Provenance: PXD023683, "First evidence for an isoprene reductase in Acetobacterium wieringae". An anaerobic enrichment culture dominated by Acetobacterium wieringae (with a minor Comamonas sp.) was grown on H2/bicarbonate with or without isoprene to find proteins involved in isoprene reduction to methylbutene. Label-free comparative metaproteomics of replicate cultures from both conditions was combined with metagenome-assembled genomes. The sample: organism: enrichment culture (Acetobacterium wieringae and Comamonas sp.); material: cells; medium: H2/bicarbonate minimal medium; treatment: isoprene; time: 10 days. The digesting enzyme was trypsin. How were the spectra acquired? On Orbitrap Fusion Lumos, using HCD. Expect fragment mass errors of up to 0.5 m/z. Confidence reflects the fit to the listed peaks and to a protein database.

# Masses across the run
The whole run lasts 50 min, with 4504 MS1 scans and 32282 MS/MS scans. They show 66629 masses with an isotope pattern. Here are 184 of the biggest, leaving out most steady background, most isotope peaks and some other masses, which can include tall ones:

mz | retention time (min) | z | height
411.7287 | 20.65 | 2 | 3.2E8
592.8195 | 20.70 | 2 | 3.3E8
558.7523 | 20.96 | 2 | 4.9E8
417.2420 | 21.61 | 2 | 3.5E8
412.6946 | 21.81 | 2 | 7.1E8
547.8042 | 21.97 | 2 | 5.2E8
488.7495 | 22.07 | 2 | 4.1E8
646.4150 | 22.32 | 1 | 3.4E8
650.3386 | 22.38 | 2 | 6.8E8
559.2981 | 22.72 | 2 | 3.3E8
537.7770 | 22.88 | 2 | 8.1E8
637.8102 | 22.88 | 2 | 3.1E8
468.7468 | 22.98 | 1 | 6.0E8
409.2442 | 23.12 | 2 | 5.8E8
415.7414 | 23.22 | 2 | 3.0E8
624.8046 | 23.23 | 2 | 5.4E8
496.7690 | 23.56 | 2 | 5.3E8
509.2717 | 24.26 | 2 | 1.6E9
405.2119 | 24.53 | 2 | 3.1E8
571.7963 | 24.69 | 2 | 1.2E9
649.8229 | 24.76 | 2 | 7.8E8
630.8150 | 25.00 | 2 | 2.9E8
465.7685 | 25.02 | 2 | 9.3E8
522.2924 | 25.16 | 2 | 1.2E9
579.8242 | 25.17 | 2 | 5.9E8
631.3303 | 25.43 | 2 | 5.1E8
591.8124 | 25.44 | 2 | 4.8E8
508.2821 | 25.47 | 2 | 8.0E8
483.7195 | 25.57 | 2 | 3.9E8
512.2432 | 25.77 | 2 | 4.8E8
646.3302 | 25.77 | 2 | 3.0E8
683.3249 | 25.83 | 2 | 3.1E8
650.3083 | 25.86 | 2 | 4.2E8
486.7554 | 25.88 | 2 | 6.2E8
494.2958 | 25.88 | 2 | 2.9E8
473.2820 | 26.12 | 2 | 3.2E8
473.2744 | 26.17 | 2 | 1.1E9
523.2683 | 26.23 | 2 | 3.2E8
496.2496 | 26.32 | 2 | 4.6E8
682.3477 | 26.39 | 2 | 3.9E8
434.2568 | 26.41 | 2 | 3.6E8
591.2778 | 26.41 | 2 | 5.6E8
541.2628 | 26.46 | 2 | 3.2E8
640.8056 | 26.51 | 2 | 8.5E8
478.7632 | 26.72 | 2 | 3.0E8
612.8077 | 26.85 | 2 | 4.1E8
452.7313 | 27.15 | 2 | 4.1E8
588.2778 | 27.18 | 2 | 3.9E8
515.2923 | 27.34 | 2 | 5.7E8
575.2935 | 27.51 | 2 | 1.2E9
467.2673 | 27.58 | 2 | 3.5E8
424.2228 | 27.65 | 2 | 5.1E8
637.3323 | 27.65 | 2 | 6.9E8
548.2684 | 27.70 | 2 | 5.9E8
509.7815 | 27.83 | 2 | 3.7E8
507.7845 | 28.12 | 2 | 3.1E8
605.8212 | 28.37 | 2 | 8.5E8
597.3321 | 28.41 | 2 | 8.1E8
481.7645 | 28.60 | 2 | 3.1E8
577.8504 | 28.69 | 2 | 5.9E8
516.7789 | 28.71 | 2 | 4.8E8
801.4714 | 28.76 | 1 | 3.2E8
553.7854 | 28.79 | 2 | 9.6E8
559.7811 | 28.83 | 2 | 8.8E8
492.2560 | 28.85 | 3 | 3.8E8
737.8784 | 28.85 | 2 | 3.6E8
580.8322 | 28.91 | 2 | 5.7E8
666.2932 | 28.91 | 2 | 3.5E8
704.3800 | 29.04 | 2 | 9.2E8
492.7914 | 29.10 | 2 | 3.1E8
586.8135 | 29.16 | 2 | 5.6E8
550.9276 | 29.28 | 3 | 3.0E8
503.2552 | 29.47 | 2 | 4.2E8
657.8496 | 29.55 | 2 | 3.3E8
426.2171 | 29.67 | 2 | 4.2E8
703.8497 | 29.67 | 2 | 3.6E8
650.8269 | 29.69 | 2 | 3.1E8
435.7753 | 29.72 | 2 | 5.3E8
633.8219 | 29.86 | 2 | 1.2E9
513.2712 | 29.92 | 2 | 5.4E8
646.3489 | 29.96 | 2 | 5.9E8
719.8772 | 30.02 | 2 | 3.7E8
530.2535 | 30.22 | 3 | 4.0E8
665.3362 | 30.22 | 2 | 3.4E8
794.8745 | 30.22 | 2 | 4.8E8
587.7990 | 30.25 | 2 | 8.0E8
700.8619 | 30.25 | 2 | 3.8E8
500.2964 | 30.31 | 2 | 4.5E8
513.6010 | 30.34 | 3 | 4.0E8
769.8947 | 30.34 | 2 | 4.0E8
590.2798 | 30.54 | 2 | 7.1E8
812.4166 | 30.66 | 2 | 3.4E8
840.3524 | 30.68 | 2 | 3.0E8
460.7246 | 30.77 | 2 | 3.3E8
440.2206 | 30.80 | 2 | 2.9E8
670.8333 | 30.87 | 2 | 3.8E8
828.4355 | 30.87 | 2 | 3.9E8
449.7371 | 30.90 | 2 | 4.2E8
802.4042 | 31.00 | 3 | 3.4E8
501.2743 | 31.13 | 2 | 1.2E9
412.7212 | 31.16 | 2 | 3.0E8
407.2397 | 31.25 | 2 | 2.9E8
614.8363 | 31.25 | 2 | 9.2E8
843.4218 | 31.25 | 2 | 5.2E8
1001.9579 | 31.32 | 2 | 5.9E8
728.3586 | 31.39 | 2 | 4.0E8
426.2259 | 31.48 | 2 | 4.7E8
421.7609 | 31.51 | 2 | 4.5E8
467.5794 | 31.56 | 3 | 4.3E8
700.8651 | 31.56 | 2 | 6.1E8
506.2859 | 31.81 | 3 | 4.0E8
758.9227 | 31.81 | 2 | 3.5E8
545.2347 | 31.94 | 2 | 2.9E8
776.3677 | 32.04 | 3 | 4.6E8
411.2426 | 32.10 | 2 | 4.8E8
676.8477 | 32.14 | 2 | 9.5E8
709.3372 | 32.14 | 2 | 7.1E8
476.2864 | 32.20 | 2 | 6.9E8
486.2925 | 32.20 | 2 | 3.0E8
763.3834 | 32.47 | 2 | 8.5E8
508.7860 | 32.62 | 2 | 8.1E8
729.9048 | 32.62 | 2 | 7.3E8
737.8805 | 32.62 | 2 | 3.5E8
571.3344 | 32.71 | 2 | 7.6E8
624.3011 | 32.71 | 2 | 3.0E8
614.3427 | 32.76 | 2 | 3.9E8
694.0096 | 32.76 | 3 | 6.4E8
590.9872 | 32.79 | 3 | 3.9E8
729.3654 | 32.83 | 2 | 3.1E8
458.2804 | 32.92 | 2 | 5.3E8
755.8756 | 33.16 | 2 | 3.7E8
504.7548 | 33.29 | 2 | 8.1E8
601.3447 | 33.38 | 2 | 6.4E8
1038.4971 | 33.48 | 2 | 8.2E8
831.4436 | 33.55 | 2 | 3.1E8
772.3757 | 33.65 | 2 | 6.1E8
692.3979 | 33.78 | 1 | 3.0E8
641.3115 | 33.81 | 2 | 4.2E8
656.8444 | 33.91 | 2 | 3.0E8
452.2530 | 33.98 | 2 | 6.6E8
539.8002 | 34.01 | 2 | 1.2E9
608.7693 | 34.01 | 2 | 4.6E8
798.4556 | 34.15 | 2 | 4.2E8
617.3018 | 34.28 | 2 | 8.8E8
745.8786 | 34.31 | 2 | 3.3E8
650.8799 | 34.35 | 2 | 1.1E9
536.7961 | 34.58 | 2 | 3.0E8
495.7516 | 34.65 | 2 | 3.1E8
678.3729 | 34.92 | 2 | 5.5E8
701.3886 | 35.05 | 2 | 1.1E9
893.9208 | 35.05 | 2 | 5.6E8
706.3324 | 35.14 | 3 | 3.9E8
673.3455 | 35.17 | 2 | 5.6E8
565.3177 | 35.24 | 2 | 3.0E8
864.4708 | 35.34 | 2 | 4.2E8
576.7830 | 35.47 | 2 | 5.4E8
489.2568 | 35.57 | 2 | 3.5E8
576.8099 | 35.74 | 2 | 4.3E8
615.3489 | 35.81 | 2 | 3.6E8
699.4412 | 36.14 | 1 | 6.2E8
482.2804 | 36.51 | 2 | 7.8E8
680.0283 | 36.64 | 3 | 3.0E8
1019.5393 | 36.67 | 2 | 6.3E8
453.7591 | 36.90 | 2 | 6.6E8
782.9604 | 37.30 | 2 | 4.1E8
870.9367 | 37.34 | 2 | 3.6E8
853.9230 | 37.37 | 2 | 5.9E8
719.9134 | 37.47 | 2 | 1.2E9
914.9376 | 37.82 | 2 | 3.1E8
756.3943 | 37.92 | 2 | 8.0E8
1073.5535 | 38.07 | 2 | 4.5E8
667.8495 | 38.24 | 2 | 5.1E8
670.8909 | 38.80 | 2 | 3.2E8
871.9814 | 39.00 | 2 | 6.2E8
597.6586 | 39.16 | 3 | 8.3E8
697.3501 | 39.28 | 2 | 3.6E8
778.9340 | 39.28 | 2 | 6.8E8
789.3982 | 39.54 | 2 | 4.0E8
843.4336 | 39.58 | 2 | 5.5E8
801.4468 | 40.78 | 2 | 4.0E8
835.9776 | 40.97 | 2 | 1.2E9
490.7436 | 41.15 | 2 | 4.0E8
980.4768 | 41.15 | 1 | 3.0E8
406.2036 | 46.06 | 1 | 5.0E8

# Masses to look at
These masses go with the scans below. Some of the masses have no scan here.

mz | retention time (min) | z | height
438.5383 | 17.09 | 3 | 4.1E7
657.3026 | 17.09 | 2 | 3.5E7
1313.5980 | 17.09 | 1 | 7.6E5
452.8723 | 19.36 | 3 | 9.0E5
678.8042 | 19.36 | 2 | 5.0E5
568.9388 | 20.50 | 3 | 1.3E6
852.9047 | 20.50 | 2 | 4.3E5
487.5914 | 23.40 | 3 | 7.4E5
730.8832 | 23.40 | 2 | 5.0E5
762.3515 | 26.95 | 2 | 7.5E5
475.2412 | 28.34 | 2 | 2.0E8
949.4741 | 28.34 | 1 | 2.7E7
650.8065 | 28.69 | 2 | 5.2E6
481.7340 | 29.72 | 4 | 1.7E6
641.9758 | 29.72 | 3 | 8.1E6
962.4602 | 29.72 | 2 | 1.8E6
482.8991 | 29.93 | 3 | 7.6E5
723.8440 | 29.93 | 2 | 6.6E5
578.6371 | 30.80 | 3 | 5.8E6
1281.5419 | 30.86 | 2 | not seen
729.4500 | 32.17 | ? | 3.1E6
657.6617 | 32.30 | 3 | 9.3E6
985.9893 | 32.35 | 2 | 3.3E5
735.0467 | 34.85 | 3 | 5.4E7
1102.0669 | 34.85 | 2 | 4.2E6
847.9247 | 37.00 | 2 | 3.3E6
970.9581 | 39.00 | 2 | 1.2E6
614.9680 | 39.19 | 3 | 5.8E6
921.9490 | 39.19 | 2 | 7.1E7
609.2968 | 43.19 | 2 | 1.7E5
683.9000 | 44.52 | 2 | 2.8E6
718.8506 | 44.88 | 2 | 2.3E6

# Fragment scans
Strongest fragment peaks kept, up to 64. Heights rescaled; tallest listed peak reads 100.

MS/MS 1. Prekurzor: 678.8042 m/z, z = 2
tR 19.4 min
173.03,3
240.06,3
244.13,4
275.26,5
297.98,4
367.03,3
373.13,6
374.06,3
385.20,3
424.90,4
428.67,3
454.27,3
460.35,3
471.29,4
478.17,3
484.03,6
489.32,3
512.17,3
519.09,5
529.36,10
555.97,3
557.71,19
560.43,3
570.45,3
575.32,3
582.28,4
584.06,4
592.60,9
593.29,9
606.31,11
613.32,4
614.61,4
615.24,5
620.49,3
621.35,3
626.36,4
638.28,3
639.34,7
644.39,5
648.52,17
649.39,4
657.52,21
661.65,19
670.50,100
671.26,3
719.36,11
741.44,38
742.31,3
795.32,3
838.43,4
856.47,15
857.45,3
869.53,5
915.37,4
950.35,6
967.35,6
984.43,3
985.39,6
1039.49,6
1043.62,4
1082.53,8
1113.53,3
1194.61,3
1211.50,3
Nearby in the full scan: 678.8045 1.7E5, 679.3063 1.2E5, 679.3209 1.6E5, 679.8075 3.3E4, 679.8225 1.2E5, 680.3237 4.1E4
Fragment assignments: 275.26 = y2+ +KK; 648.52 = y5+ +EED; 719.36 = y6+ +A; 856.47 = y7+ +H; 984.43 = y8+ +Q; 1113.53 = y9+ +E; 557.71 = y9++; 592.60 = y10++ +A; 173.03 = b1+ +[Carbamyl]-E; 244.13 = b2+ +A; 373.13 = b3+ +E; 638.28 = b5+ +QH; 967.35 = b8+ +AEE; 1082.53 = b9+ +D; 621.35 = b5-NH3+; 950.35 = b8-NH3+; 649.39 = y5+ iso1; 857.45 = y7+ iso1
ID: [Carbamyl]-EAEQHAEEDKK - good, 90%

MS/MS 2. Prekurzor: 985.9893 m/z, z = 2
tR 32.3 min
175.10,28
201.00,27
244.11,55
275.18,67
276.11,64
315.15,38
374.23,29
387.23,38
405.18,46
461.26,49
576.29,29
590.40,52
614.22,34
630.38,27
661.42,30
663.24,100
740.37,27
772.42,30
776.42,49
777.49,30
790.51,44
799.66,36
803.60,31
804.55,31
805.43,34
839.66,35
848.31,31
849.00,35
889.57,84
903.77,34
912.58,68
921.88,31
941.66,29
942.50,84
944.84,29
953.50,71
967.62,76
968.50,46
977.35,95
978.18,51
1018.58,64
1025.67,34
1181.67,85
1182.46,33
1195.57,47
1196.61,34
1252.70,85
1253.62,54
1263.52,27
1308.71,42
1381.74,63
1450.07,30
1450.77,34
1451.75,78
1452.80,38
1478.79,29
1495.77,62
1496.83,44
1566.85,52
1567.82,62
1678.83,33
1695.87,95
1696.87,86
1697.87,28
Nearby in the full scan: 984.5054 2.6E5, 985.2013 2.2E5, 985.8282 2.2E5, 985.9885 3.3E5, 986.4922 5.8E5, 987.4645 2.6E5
Fragment assignments: 275.18 = y2+ +KK; 461.26 = y4+ +AD; 576.29 = y5+ +D; 663.24 = y6+ +S; 776.42 = y7+ +L; 889.57 = y8+ +I; 1018.58 = y9+ +E; 1181.67 = y10+ +Y; 1252.70 = y11+ +A; 1381.74 = y12+ +E; 1495.77 = y13+ +N; 1566.85 = y14+ +A; 1695.87 = y15+ +E; 912.58 = y16++ +K; 405.18 = b3+ +FKE; 590.40 = b5+ +AN; 790.51 = b7+ +EA; 953.50 = b8+ +Y; 1195.57 = b10+ +EI; 1308.71 = b11+ +L; 1478.79 = y13-NH3+; 387.23 = b3-H2O+; 772.42 = b7-H2O+; 1678.83 = b15-H2O+ or y15-NH3+; 977.35 = p-H2O++; 777.49 = y7+ iso1; 1196.61 = b10+ iso1; 1253.62 = y11+ iso1; 1496.83 = y13+ iso1; 1567.82 = y14+ iso1
ID: FKEANEAYEILSDADKK - firm, 99%

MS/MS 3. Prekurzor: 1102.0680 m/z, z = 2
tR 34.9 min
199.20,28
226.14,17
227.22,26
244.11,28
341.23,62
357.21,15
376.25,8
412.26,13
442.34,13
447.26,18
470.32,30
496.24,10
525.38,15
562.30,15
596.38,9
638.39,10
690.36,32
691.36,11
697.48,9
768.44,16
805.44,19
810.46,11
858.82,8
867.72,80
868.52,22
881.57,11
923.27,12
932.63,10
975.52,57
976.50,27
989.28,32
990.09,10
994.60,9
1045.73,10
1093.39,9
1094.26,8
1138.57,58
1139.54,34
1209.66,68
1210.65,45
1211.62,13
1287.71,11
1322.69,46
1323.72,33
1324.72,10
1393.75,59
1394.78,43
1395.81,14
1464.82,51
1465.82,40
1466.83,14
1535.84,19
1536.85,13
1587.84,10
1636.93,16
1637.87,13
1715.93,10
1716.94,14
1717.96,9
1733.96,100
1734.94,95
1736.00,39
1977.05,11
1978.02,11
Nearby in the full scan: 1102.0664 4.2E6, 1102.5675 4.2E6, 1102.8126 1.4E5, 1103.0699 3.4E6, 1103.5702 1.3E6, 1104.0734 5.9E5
Fragment assignments: 376.25 = y3+ +NDK; 447.26 = y4+ +A; 562.30 = y5+ +D; 690.36 = y6+ +K; 805.44 = y7+ +D; 975.52 = y9+ +GL; 1138.57 = y10+ +Y; 1209.66 = y11+ +A; 1322.69 = y12+ +L; 1393.75 = y13+ +A; 697.48 = y13++; 1464.82 = y14+ +A; 1535.84 = y15+ +A; 768.44 = y15++; 1636.93 = y16+ +T; 1733.96 = y17+ +P; 867.72 = y17++; 1977.05 = y19+ +NE; 989.28 = y19++; 1045.73 = y20++ +I; 227.22 = b2+ +II; 341.23 = b3+ +N; 470.32 = b4+ +E; 810.46 = b8+; 881.57 = b9+ +A; 994.60 = b10+ +L; 244.11 = y2-H2O+; 596.38 = y11-H2O++; 1715.93 = y17-H2O+; 1716.94 = y17-NH3+; 199.20 = a2+; 442.34 = a4+; 1093.39 = p-H2O++; 691.36 = y6+ iso1; 976.50 = y9+ iso1; 1139.54 = y10+ iso1; 1210.65 = y11+ iso1; 1323.72 = y12+ iso1; 1394.78 = y13+ iso1; 1465.82 = y14+ iso1; 1536.85 = y15+ iso1; 1637.87 = y16+ iso1; 1717.96 = y17-NH3+ iso1; 1734.94 = y17+ iso1; 1978.02 = y19+ iso1
ID: IINEPTAAALAYGLDKDANDK - firm, 99%

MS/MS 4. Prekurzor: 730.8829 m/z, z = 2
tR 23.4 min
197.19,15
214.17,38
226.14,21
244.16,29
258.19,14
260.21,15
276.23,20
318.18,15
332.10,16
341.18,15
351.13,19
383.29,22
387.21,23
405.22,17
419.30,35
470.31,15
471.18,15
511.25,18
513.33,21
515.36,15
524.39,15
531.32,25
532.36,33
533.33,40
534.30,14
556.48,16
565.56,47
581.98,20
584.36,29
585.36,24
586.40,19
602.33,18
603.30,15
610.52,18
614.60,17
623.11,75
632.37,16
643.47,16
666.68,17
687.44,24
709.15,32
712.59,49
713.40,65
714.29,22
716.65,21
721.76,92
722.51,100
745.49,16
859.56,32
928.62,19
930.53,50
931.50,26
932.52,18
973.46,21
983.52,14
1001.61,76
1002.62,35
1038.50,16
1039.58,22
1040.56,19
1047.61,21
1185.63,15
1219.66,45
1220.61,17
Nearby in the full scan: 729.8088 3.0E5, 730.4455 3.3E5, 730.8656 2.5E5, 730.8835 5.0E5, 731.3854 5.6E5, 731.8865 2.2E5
Fragment assignments: 276.23 = y2+ +EK; 405.22 = y3+ +E; 533.33 = y4+ +K; 632.37 = y5+ +V; 745.49 = y6+ +L; 859.56 = y7+ +N; 930.53 = y8+ +A; 1001.61 = y9+ +A; 565.56 = y10++ +K; 623.11 = y11++ +D; 332.10 = b3+ +TDD; 531.32 = b5+ +KA; 602.33 = b6+ +A; 928.62 = b9+ +NLV; 1185.63 = b11+ +KE; 258.19 = y2-H2O+; 387.21 = y3-H2O+; 515.36 = y4-H2O+; 513.33 = b5-H2O+; 584.36 = b6-H2O+; 1038.50 = b10-H2O+; 1039.58 = b10-NH3+; 721.76 = p-H2O++; 534.30 = y4+ iso1; 931.50 = y8+ iso1; 1002.62 = y9+ iso1
ID: TDDKAANLVKEEK - firm, 99%

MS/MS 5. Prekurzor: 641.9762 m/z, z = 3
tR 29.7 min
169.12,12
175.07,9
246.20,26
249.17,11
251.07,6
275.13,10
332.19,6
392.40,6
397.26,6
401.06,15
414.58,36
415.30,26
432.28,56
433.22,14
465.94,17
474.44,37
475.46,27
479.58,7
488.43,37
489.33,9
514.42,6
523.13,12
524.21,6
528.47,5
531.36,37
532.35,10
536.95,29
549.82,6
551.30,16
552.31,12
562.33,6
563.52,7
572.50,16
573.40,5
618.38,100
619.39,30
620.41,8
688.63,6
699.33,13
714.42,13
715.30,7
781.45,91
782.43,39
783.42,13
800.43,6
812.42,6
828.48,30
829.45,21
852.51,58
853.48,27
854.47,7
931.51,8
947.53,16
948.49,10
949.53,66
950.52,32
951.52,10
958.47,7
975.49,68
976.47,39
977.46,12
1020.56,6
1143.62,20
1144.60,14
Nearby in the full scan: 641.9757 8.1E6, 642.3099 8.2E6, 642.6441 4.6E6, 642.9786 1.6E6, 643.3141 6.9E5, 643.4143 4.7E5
Fragment assignments: 175.07 = y1+ +R; 246.20 = y2+ +A; 432.28 = y4+ +GE; 531.36 = y5+ +V; 618.38 = y6+ +S; 781.45 = y7+ +Y; 852.51 = y8+ +A; 949.53 = y9+ +P; 551.30 = b4+; 714.42 = b5+ +Y; 828.48 = b6+ +N; 975.49 = b7+ +F; 488.43 = b7++; 536.95 = b8++ +P; 1143.62 = b9+ +A; 572.50 = b9++; 931.51 = y9-H2O+; 397.26 = b3-NH3+; 958.47 = b7-NH3+; 563.52 = b9-H2O++; 249.17 = a2+; 800.43 = a6+; 947.53 = a7+; 433.22 = y4+ iso1; 532.35 = y5+ iso1; 619.39 = y6+ iso1; 715.30 = b5+ iso1; 782.43 = y7+ iso1; 829.45 = b6+ iso1; 853.48 = y8+ iso1; 950.52 = y9+ iso1; 976.47 = b7+ iso1; 1144.60 = b9+ iso1
ID: YIHHYNFPAYSVGEAR - firm, 99%

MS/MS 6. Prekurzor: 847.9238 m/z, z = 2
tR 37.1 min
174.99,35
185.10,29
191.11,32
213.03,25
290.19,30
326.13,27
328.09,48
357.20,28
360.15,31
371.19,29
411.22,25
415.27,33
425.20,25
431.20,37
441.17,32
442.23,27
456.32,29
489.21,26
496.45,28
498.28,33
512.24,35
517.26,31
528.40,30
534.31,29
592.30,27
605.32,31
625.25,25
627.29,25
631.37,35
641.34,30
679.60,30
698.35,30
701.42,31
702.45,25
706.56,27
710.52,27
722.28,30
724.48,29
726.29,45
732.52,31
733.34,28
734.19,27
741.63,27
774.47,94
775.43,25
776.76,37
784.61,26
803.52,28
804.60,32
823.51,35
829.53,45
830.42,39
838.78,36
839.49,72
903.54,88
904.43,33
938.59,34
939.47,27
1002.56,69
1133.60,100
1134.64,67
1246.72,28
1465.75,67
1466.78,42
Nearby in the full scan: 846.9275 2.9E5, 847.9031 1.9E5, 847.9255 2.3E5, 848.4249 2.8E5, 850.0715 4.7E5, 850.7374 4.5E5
Fragment assignments: 290.19 = y2+ +DR; 774.47 = y7+; 903.54 = y8+ +E; 1002.56 = y9+ +V; 1133.60 = y10+ +M; 1246.72 = y11+ +L; 803.52 = y14-H2O++; 431.20 = b4-H2O+; 191.11 = a2+; 534.31 = a5+; 838.78 = p-H2O++; 775.43 = y7+ iso1; 904.43 = y8+ iso1; 1134.64 = y10+ iso1
ID: AFETLMVEGNVITDR - firm, 98%

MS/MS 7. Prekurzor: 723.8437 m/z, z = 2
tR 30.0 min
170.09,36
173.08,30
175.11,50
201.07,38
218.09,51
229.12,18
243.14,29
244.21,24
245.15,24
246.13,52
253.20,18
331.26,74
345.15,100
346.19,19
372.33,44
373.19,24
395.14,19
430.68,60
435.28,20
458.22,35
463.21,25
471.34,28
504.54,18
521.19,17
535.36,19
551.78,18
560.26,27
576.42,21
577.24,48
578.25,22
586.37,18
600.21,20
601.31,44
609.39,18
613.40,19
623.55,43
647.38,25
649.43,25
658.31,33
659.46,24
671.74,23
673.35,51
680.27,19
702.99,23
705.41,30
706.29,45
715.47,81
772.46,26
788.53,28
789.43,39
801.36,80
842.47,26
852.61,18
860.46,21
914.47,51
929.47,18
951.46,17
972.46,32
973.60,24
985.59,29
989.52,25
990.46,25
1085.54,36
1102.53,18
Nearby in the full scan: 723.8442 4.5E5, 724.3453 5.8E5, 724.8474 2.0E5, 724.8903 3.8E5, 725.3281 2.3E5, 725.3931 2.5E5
Fragment assignments: 175.11 = y1+ +R; 331.26 = y2+ +R; 577.24 = y4+ +MD; 789.43 = y6+ +PD; 395.14 = y6++; 860.46 = y7+ +A; 430.68 = y7++; 989.52 = y8+ +E; 1102.53 = y9+ +I; 551.78 = y9++; 601.31 = y10++ +V; 246.13 = b2+ +NM; 345.15 = b3+ +V; 458.22 = b4+ +I; 658.31 = b6+ +EA; 560.26 = y4-NH3+; 229.12 = b2-NH3+; 218.09 = a2+; 578.25 = y4+ iso1
ID: NMVIEAPDMDRR - firm, 99%

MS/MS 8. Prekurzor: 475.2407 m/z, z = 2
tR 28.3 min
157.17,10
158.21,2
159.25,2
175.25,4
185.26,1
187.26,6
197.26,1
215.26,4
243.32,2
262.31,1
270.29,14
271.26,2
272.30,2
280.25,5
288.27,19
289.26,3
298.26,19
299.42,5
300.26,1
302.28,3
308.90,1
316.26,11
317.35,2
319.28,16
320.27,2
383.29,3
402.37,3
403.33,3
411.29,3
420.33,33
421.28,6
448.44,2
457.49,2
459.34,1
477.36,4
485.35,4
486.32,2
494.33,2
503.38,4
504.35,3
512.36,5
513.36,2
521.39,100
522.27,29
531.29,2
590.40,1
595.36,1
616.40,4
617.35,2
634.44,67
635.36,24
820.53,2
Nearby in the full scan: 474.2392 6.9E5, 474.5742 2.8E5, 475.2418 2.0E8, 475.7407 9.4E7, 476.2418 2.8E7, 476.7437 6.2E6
Fragment assignments: 175.25 = y1+ +R; 319.28 = y3+ +GS; 420.33 = y4+ +T; 521.39 = y5+ +T; 634.44 = y6+ +I; 316.26 = b2+ +EW; 157.17 = y1-H2O+; 302.28 = y3-NH3+; 503.38 = y5-H2O+; 616.40 = y6-H2O+; 298.26 = b2-H2O+; 411.29 = b3-H2O+; 512.36 = b4-H2O+; 288.27 = a2+; 421.28 = y4+ iso1; 513.36 = b4-H2O+ iso1; 522.27 = y5+ iso1; 635.36 = y6+ iso1
ID: EWITTGSR - firm, 99%

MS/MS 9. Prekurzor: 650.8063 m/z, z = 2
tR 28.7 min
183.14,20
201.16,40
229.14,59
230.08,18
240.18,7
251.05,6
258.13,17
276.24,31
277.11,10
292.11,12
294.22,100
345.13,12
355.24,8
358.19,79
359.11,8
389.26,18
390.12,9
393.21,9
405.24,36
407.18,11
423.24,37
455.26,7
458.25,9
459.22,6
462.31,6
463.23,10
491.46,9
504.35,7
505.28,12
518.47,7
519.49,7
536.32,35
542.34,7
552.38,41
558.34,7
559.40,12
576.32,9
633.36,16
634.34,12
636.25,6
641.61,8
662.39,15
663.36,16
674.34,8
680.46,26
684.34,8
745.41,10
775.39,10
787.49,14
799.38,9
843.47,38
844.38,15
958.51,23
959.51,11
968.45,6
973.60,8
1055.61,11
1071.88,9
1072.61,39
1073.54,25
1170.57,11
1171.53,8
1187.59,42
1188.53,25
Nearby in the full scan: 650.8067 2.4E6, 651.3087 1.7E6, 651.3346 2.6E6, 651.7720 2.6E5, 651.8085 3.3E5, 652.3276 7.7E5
Fragment assignments: 276.24 = y2+ +EK; 389.26 = y3+ +I; 552.38 = y4+ +Y; 680.46 = y5+ +Q; 843.47 = y6+ +Y; 958.51 = y7+ +D; 1072.61 = y8+ +N; 1187.59 = y9+ +D; 229.14 = b2+ +LD; 458.25 = b4+ +ND; 258.13 = y2-H2O+; 662.39 = y5-H2O+; 663.36 = y5-NH3+; 1170.57 = y9-NH3+; 201.16 = a2+; 844.38 = y6+ iso1; 959.51 = y7+ iso1; 1073.54 = y8+ iso1; 1171.53 = y9-NH3+ iso1; 1188.53 = y9+ iso1
ID: LDNDYQYIEK - firm, 99%

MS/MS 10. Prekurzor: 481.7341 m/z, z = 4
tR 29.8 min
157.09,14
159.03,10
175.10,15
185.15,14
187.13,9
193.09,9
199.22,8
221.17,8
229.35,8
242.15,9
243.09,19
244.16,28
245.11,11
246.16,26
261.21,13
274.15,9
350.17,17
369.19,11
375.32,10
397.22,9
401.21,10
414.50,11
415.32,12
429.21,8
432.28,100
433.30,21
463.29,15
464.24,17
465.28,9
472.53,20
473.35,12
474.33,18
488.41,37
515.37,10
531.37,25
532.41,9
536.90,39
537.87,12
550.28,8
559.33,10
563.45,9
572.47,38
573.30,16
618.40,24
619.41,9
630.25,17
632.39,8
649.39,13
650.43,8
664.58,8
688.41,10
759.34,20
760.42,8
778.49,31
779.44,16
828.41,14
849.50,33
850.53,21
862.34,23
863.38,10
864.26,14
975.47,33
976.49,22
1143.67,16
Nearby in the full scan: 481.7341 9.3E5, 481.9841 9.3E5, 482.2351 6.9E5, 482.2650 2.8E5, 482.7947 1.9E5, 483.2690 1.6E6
Same neutral mass as scan 5, in a different charge state and at about the same time. Shared peaks include scan 5's b8++, b9+, b9++, y1+, y2+, y4+, y5+ and y6+.
Fragment assignments: 175.10 = y1+ +R; 246.16 = y2+ +A; 375.32 = y3+ +E; 432.28 = y4+ +G; 531.37 = y5+ +V; 618.40 = y6+ +S; 550.28 = y14+++; 828.41 = b6+; 975.47 = b7+ +F; 488.41 = b7++; 536.90 = b8++ +P; 1143.67 = b9+ +A; 572.47 = b9++; 229.35 = y2-NH3+; 563.45 = b9-H2O++; 688.41 = b11-H2O++; 433.30 = y4+ iso1; 532.41 = y5+ iso1; 619.41 = y6+ iso1; 976.49 = b7+ iso1
ID: YIHHYNFPAYSVGEAR - firm, 99%

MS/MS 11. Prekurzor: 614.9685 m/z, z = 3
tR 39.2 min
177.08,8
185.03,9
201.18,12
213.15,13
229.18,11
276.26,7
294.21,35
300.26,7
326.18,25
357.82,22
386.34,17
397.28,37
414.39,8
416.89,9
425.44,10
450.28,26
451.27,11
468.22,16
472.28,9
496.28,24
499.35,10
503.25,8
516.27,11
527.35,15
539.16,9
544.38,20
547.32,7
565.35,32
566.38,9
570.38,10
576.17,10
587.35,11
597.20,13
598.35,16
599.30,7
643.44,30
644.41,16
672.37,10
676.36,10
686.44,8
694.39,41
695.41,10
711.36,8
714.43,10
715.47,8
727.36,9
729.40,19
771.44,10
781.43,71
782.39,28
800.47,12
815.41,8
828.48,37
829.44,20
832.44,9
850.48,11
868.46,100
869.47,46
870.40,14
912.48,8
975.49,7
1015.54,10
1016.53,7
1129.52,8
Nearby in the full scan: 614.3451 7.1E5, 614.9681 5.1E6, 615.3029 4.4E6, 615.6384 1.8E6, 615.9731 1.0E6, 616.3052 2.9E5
Fragment assignments: 294.21 = y2+ +FK; 450.28 = y4+ +GV; 565.35 = y5+ +D; 694.39 = y6+ +E; 781.43 = y7+ +S; 868.46 = y8+ +S; 1015.54 = y9+ +F; 1129.52 = y11+ +GG; 496.28 = b5+; 643.44 = b6+ +F; 714.43 = b7+ +A; 771.44 = b8+ +G; 828.48 = b9+ +G; 975.49 = b10+ +F; 276.26 = y2-H2O+; 547.32 = y5-H2O+; 676.36 = y6-H2O+; 850.48 = y8-H2O+; 397.28 = a4+; 686.44 = a7+; 566.38 = y5+ iso1; 644.41 = b6+ iso1; 695.41 = y6+ iso1; 782.39 = y7+ iso1; 829.44 = b9+ iso1; 869.47 = y8+ iso1; 1016.53 = y9+ iso1
ID: VPDLAFAGGFSSEDGVFK - firm, 99%

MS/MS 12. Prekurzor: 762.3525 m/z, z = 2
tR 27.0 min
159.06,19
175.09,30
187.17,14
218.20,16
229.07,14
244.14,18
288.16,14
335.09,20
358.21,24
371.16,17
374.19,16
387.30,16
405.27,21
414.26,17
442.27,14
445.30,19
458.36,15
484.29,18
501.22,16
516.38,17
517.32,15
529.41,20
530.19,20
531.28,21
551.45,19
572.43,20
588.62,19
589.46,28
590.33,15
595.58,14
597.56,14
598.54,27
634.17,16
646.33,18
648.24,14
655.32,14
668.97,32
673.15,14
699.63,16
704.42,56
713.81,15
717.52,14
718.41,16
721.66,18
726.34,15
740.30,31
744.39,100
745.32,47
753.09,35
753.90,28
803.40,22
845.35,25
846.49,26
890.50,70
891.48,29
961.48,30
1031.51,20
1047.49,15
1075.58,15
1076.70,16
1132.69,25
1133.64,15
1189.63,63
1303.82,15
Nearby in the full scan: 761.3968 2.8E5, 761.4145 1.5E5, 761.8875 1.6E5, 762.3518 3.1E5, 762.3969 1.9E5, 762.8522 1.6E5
Fragment assignments: 218.20 = y2+ +AK; 589.46 = y5+ +EEL; 704.42 = y6+ +D; 890.50 = y8+ +SV; 961.48 = y9+ +A; 1075.58 = y10+ +N; 1132.69 = y11+ +G; 1189.63 = y12+ +G; 595.58 = y12++; 1303.82 = y13+ +N; 335.09 = b3+ +YGN; 634.17 = b7+; 442.27 = y4-H2O+; 572.43 = y5-NH3+; 374.19 = b4-H2O+; 1047.49 = b11-NH3+; 803.40 = y7+ or b9-NH3+; 753.09 = p-H2O++; 891.48 = y8+ iso1; 1133.64 = y11+ iso1
ID: YGNGGNASVDEELAK - firm, 99%

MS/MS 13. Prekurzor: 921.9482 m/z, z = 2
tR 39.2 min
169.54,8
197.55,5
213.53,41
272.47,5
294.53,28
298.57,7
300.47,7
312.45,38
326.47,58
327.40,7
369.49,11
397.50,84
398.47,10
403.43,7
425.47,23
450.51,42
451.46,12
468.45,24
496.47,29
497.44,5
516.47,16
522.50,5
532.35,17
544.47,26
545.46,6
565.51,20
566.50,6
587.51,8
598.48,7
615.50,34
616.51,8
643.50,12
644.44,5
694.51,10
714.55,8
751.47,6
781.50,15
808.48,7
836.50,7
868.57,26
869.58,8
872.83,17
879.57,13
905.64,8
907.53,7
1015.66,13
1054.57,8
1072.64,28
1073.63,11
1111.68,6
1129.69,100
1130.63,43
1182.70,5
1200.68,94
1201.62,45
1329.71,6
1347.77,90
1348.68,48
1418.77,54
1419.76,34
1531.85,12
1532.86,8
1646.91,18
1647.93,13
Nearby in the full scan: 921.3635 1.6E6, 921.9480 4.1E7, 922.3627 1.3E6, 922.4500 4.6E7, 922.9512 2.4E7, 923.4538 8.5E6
Same neutral mass as scan 11, in a different charge state and at about the same time. The peaks in common include that scan's y2+, y4+, y5+, y6+, y7+, y8+, y9+ and y11+.
Fragment assignments: 294.53 = y2+ +FK; 450.51 = y4+ +GV; 565.51 = y5+ +D; 694.51 = y6+ +E; 781.50 = y7+ +S; 868.57 = y8+ +S; 1015.66 = y9+ +F; 1072.64 = y10+ +G; 1129.69 = y11+ +G; 1200.68 = y12+ +A; 1347.77 = y13+ +F; 1418.77 = y14+ +A; 1646.91 = y16+ +DL; 872.83 = y17++ +P; 312.45 = b3+ +VPD; 425.47 = b4+ +L; 496.47 = b5+ +A; 643.50 = b6+ +F; 714.55 = b7+ +A; 1054.57 = y10-H2O+; 1111.68 = y11-H2O+; 1182.70 = y12-H2O+; 1329.71 = y13-H2O+; 397.50 = a4+; 468.45 = a5+; 615.50 = a6+; 1531.85 = y15+ or b16-H2O+; 451.46 = y4+ iso1; 497.44 = b5+ iso1; 566.50 = y5+ iso1; 644.44 = b6+ iso1; 869.58 = y8+ iso1; 1073.63 = y10+ iso1; 1130.63 = y11+ iso1; 1201.62 = y12+ iso1; 1348.68 = y13+ iso1; 1419.76 = y14+ iso1; 1647.93 = y16+ iso1
ID: VPDLAFAGGFSSEDGVFK - firm, 99%

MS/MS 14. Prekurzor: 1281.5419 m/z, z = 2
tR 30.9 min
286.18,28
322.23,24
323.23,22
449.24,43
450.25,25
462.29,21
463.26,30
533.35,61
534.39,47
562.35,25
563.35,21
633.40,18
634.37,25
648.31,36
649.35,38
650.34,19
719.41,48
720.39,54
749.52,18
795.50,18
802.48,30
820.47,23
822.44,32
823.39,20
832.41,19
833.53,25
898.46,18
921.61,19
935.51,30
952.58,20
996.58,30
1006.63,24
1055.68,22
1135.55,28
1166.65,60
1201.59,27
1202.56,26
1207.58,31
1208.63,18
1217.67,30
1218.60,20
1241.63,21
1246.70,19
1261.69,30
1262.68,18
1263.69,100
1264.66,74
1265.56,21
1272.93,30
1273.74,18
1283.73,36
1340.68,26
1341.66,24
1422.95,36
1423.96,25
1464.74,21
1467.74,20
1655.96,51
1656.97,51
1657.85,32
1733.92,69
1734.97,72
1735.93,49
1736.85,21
Fragment assignments: no ion series assigned
ID: not identified

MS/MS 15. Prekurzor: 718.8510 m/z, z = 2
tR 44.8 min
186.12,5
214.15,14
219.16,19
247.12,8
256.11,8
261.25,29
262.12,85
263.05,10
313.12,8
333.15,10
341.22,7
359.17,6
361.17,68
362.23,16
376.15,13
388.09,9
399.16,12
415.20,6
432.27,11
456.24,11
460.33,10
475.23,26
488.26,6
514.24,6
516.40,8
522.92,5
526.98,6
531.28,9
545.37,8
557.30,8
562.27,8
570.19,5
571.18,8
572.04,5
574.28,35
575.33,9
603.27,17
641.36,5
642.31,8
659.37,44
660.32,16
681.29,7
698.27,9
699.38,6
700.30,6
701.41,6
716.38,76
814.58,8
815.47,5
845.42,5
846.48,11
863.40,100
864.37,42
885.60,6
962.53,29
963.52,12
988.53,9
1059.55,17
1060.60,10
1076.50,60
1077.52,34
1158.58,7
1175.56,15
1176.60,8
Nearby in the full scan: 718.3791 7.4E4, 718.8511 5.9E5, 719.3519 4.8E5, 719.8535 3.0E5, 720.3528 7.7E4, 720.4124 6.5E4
Fragment assignments: 261.25 = y2+ +NK; 376.15 = y3+ +D; 562.27 = y4+ +W; 659.37 = y5+ +P; 716.38 = y6+ +G; 863.40 = y7+ +F; 432.27 = y7++; 962.53 = y8+ +V; 1076.50 = y9+ +N; 1175.56 = y10+ +V; 262.12 = b2+ +[Carbamyl]-AF; 361.17 = b3+ +V; 475.23 = b4+ +N; 574.28 = b5+ +V; 359.17 = y3-NH3+; 641.36 = y5-H2O+; 642.31 = y5-NH3+; 698.27 = y6-H2O+; 845.42 = y7-H2O+; 1059.55 = y9-NH3+; 557.30 = b5-NH3+; 333.15 = a3+; 362.23 = b3+ iso1; 575.33 = b5+ iso1; 660.32 = y5+ iso1; 864.37 = y7+ iso1; 963.52 = y8+ iso1; 1060.60 = y9-NH3+ iso1; 1077.52 = y9+ iso1
ID: [Carbamyl]-AFVNVFGPWDNK - good, 90%

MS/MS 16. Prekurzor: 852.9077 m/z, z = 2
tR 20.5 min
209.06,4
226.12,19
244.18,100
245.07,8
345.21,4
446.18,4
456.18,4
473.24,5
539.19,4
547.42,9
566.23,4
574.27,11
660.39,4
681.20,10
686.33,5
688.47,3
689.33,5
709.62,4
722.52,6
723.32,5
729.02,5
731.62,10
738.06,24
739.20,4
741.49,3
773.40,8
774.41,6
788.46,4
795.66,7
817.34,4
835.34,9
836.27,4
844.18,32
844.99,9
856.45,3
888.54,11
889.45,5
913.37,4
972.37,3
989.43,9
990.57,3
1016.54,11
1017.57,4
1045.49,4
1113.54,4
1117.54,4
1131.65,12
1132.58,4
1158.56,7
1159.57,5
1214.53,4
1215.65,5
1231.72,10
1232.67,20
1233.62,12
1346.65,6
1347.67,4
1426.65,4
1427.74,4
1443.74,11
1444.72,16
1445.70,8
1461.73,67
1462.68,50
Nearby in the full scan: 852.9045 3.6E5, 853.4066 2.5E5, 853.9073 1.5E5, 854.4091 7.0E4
Fragment assignments: 244.18 = y2+ +PK; 446.18 = y4+ +SD; 547.42 = y5+ +T; 660.39 = y6+ +I; 888.54 = y8+ +NN; 1016.54 = y9+ +K; 1131.65 = y10+ +D; 1232.67 = y11+ +T; 681.20 = y12++ +K; 738.06 = y13++ +N; 795.66 = y14++ +D; 345.21 = b3+ +DDN; 473.24 = b4+ +K; 574.27 = b5+ +T; 689.33 = b6+ +D; 817.34 = b7+ +K; 1045.49 = b9+ +NN; 1158.56 = b10+ +I; 1346.65 = b12+ +TS; 1461.73 = b13+ +D; 731.62 = b13++; 226.12 = y2-H2O+; 1113.54 = y10-H2O+; 1215.65 = y11-NH3+; 456.18 = b4-NH3+; 913.37 = b8-H2O+; 1443.74 = b13-H2O+; 1444.72 = b13-NH3+; 1231.72 = a11+; 844.18 = p-H2O++; 889.45 = y8+ iso1; 1132.58 = y10+ iso1; 1159.57 = b10+ iso1; 1233.62 = y11+ iso1; 1347.67 = b12+ iso1; 1445.70 = b13-NH3+ iso1; 1462.68 = b13+ iso1
ID: DDNKTDKNNITSDPK - firm, 99%

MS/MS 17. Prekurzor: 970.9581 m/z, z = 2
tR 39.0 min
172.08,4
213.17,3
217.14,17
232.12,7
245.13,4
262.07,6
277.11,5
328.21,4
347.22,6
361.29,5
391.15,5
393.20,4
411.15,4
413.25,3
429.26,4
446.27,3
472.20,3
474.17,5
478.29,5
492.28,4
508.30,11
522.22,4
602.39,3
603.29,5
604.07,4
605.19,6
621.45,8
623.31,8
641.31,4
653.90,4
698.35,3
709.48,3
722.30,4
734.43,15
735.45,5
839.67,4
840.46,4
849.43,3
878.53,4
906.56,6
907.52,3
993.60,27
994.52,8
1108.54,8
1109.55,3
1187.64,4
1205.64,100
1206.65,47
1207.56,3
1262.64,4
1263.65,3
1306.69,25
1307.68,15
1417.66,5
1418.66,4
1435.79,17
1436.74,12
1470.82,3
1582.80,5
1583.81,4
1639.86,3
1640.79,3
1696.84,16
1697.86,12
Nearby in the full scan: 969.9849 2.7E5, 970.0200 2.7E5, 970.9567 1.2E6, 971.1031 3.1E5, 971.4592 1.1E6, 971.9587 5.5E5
Fragment assignments: 232.12 = y2+ +GR; 361.29 = y3+ +E; 508.30 = y4+ +F; 621.45 = y5+ +L; 734.43 = y6+ +I; 849.43 = y7+ +D; 906.56 = y8+ +G; 993.60 = y9+ +S; 1108.54 = y10+ +D; 1205.64 = y11+ +P; 1306.69 = y12+ +T; 653.90 = y12++; 1435.79 = y13+ +E; 1582.80 = y14+ +F; 1639.86 = y15+ +G; 1696.84 = y16+ +G; 245.13 = b2+ +MI; 1207.56 = b12+; 1187.64 = y11-H2O+; 1417.66 = y13-H2O+; 217.14 = a2+; 478.29 = a5+; 735.45 = y6+ iso1; 907.52 = y8+ iso1; 994.52 = y9+ iso1; 1109.55 = y10+ iso1; 1206.65 = y11+ iso1; 1307.68 = y12+ iso1; 1436.74 = y13+ iso1; 1583.81 = y14+ iso1; 1640.79 = y15+ iso1; 1697.86 = y16+ iso1
ID: MIGGFETPDSGDILFEGR - firm, 99%

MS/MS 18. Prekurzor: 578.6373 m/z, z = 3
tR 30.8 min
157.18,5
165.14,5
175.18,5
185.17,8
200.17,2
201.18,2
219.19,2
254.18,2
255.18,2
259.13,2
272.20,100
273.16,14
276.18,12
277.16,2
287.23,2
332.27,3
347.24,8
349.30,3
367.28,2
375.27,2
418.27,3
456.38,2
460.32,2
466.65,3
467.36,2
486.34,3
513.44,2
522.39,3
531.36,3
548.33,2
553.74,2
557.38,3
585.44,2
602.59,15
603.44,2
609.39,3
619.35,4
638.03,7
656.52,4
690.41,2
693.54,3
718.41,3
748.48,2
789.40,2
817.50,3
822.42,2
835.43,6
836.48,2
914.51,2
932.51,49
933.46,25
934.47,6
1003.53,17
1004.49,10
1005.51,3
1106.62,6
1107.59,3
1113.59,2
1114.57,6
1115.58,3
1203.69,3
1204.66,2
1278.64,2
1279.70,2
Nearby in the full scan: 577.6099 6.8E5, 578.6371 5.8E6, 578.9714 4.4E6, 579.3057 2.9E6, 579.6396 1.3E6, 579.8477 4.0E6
Fragment assignments: 175.18 = y1+ +R; 272.20 = y2+ +P; 486.34 = y4+ +VD; 585.44 = y5+ +V; 656.52 = y6+ +A; 1106.62 = y10+; 1203.69 = y11+ +P; 602.59 = y11++; 638.03 = y12++ +A; 185.17 = b2+ +LA; 332.27 = b3+ +F; 460.32 = b4+ +Q; 531.36 = b5+ +A; 255.18 = y2-NH3+; 1107.59 = y10+ iso1; 1204.66 = y11+ iso1
ID: LAFQAPPESHAVVDPR - firm, 99%

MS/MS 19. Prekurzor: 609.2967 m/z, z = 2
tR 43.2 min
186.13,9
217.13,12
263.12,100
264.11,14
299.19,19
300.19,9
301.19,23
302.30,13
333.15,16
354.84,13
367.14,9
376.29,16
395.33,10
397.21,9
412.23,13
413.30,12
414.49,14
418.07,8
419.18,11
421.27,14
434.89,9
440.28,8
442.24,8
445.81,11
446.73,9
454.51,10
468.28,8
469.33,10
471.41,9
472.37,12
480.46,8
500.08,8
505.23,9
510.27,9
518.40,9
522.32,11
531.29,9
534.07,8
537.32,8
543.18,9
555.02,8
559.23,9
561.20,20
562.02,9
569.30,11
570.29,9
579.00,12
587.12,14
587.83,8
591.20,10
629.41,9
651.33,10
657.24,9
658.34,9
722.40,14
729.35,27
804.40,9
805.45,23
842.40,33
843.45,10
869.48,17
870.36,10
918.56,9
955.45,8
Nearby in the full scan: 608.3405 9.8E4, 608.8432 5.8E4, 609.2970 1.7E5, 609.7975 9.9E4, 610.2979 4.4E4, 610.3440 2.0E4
Fragment assignments: 263.12 = y2+ +PF; 376.29 = y3+ +I; 333.15 = b3+ +C[Carbamidomethyl]GD; 561.20 = b5+ +ID; 658.34 = b6+ +P; 729.35 = b7+ +A; 842.40 = b8+ +I; 955.45 = b9+ +I; 543.18 = b5-H2O+; 562.02 = b5+ iso1; 843.45 = b8+ iso1
ID: C[Carbamidomethyl]GDIDPAIIPF - firm, 99%

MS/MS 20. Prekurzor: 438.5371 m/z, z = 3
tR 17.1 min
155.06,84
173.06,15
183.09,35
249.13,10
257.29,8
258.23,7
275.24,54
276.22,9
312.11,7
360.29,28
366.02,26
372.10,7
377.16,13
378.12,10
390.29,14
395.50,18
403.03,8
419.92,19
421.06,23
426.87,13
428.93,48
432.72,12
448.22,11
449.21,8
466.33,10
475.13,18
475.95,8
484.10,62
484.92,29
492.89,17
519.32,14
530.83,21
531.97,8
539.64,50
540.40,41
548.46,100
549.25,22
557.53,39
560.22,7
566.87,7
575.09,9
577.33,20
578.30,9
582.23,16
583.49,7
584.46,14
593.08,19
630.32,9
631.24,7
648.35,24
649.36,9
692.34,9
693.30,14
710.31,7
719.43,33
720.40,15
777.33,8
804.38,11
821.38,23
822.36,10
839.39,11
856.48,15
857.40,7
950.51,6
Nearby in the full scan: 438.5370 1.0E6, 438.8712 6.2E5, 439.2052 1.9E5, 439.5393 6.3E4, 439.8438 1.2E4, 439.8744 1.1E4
Compared with scan 1, the neutral mass is about 43.00 Da lighter. Shared peaks include scan 1's y2+, y5+, y6+, y7+, y9++ and y10++.
Fragment assignments: 275.24 = y2+ +KK; 390.29 = y3+ +D; 519.32 = y4+ +E; 648.35 = y5+ +E; 719.43 = y6+ +A; 360.29 = y6++; 856.48 = y7+ +H; 428.93 = y7++; 492.89 = y8++ +Q; 557.53 = y9++ +E; 593.08 = y10++ +A; 257.29 = y2-H2O+; 548.46 = y9-H2O++; 183.09 = b2-H2O+; 312.11 = b3-H2O+; 777.33 = b7-H2O+; 173.06 = a2+; 432.72 = p-H2O+++; 649.36 = y5+ iso1; 720.40 = y6+ iso1; 857.40 = y7+ iso1
ID: EAEQHAEEDKK - firm, 99%

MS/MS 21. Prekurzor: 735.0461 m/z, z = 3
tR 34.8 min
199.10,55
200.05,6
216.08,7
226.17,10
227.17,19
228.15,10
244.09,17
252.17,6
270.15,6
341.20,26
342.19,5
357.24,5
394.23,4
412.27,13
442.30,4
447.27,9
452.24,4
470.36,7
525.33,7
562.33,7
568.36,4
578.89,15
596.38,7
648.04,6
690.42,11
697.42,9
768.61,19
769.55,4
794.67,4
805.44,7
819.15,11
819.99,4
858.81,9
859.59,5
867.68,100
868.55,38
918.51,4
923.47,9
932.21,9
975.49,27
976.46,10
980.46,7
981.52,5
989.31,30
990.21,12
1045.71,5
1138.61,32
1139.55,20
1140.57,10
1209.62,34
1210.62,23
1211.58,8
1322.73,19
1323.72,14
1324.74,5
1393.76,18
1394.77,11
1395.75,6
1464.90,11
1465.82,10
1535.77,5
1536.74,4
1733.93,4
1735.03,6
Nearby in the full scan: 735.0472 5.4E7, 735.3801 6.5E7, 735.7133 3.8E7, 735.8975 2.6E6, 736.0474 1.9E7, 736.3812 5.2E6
The same neutral mass as scan 3, at another charge and at about the same time. The peaks in common include scan 3's y13++, y14+, y15+, y15++, y17+, y17++, y19++ and y20++.
Fragment assignments: 447.27 = y4+; 562.33 = y5+ +D; 690.42 = y6+ +K; 805.44 = y7+ +D; 918.51 = y8+ +L; 975.49 = y9+ +G; 1138.61 = y10+ +Y; 1209.62 = y11+ +A; 1322.73 = y12+ +L; 1393.76 = y13+ +A; 697.42 = y13++; 1464.90 = y14+ +A; 1535.77 = y15+ +A; 768.61 = y15++; 819.15 = y16++ +T; 1733.93 = y17+ +P; 867.68 = y17++; 578.89 = y17+++; 932.21 = y18++ +E; 989.31 = y19++ +N; 1045.71 = y20++ +I; 227.17 = b2+ +II; 341.20 = b3+ +N; 470.36 = b4+ +E; 244.09 = y2-H2O+; 596.38 = y11-H2O++; 452.24 = b4-H2O+; 199.10 = a2+; 442.30 = a4+; 976.46 = y9+ iso1; 1139.55 = y10+ iso1; 1210.62 = y11+ iso1; 1323.72 = y12+ iso1; 1394.77 = y13+ iso1; 1465.82 = y14+ iso1; 1536.74 = y15+ iso1
ID: IINEPTAAALAYGLDKDANDK - firm, 99%

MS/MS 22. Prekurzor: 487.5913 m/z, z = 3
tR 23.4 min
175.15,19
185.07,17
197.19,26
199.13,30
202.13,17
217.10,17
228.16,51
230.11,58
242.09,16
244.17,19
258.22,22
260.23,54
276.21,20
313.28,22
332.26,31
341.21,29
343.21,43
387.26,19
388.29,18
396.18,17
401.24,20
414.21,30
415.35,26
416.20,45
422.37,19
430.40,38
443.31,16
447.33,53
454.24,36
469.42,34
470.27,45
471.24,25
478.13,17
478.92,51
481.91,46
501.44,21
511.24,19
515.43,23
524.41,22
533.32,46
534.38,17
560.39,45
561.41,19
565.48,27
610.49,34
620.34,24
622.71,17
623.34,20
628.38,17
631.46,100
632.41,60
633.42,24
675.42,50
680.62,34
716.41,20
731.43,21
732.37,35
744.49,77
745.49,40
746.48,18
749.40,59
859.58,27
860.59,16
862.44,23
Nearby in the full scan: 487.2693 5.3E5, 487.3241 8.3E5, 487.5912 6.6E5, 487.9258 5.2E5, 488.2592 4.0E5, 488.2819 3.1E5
The same neutral mass as scan 4, at another charge and at about the same time. Shared peaks include that scan's b3+, y2+, y4+, y7+, y10++ and y11++.
Fragment assignments: 276.21 = y2+ +EK; 533.32 = y4+ +KE; 859.58 = y7+ +NLV; 430.40 = y7++; 501.44 = y9++ +AA; 565.48 = y10++ +K; 623.34 = y11++ +D; 680.62 = y12++ +D; 454.24 = y12+++; 217.10 = b2+ +TD; 332.26 = b3+ +D; 716.41 = b7+; 387.26 = y3-H2O+; 199.13 = b2-H2O+; 443.31 = b4-NH3+; 481.91 = p-H2O+++; 534.38 = y4+ iso1; 860.59 = y7+ iso1
ID: TDDKAANLVKEEK - firm, 99%

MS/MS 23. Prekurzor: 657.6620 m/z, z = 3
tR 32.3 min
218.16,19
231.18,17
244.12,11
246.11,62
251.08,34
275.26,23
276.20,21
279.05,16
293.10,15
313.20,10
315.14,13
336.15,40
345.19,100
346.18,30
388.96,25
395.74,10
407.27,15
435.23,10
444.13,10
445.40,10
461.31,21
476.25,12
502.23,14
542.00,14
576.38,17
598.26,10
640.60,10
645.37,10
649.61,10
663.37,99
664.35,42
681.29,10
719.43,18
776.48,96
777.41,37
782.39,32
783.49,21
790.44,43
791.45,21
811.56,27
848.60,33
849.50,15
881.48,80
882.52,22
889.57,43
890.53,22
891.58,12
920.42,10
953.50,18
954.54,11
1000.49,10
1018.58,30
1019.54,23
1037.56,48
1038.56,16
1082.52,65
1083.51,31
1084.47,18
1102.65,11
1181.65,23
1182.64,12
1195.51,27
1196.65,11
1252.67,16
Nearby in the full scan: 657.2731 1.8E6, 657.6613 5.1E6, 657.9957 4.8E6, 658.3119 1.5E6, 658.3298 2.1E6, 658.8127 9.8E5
The same neutral mass as scan 2, in a different charge state and at about the same time. The peaks in common include scan 2's y4+, y5+, y6+, y7+, y8+, y9+, y10+ and y11+.
Fragment assignments: 275.26 = y2+ +KK; 461.31 = y4+ +AD; 231.18 = y4++; 576.38 = y5+ +D; 663.37 = y6+ +S; 776.48 = y7+ +L; 889.57 = y8+ +I; 445.40 = y8++; 1018.58 = y9+ +E; 1181.65 = y10+ +Y; 1252.67 = y11+ +A; 848.60 = y15++; 476.25 = b4+; 719.43 = b6+ +NE; 790.44 = b7+ +A; 395.74 = b7++; 953.50 = b8+ +Y; 1082.52 = b9+ +E; 542.00 = b9++; 1195.51 = b10+ +I; 598.26 = b10++; 645.37 = y6-H2O+; 782.39 = b14-H2O++; 664.35 = y6+ iso1; 777.41 = y7+ iso1; 890.53 = y8+ iso1; 954.54 = b8+ iso1; 1019.54 = y9+ iso1; 1083.51 = b9+ iso1; 1182.64 = y10+ iso1; 1196.65 = b10+ iso1
ID: FKEANEAYEILSDADKK - firm, 99%

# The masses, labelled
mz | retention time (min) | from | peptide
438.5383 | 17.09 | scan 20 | EAEQHAEEDKK
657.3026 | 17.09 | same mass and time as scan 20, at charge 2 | EAEQHAEEDKK
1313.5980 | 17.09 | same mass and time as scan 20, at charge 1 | EAEQHAEEDKK
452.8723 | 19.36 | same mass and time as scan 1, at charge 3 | [Carbamyl]-EAEQHAEEDKK
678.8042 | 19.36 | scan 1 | [Carbamyl]-EAEQHAEEDKK
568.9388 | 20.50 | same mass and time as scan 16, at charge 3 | DDNKTDKNNITSDPK
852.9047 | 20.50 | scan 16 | DDNKTDKNNITSDPK
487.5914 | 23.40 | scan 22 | TDDKAANLVKEEK
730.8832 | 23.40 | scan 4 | TDDKAANLVKEEK
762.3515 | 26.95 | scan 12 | YGNGGNASVDEELAK
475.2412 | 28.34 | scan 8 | EWITTGSR
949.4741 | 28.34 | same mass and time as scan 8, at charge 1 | EWITTGSR
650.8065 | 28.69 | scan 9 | LDNDYQYIEK
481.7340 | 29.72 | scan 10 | YIHHYNFPAYSVGEAR
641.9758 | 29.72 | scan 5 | YIHHYNFPAYSVGEAR
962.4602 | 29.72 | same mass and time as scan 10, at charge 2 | YIHHYNFPAYSVGEAR
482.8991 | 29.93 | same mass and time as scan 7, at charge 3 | NMVIEAPDMDRR
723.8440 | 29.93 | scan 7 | NMVIEAPDMDRR
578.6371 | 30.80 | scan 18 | LAFQAPPESHAVVDPR
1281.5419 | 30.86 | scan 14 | not assigned
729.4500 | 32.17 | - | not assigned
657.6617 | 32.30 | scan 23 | FKEANEAYEILSDADKK
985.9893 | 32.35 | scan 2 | FKEANEAYEILSDADKK
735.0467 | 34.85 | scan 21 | IINEPTAAALAYGLDKDANDK
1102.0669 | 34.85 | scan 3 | IINEPTAAALAYGLDKDANDK
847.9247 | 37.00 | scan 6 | AFETLMVEGNVITDR
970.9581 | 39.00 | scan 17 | MIGGFETPDSGDILFEGR
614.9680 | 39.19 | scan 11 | VPDLAFAGGFSSEDGVFK
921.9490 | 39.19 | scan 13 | VPDLAFAGGFSSEDGVFK
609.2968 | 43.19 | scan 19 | C[Carbamidomethyl]GDIDPAIIPF
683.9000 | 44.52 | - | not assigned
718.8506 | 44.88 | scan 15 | [Carbamyl]-AFVNVFGPWDNK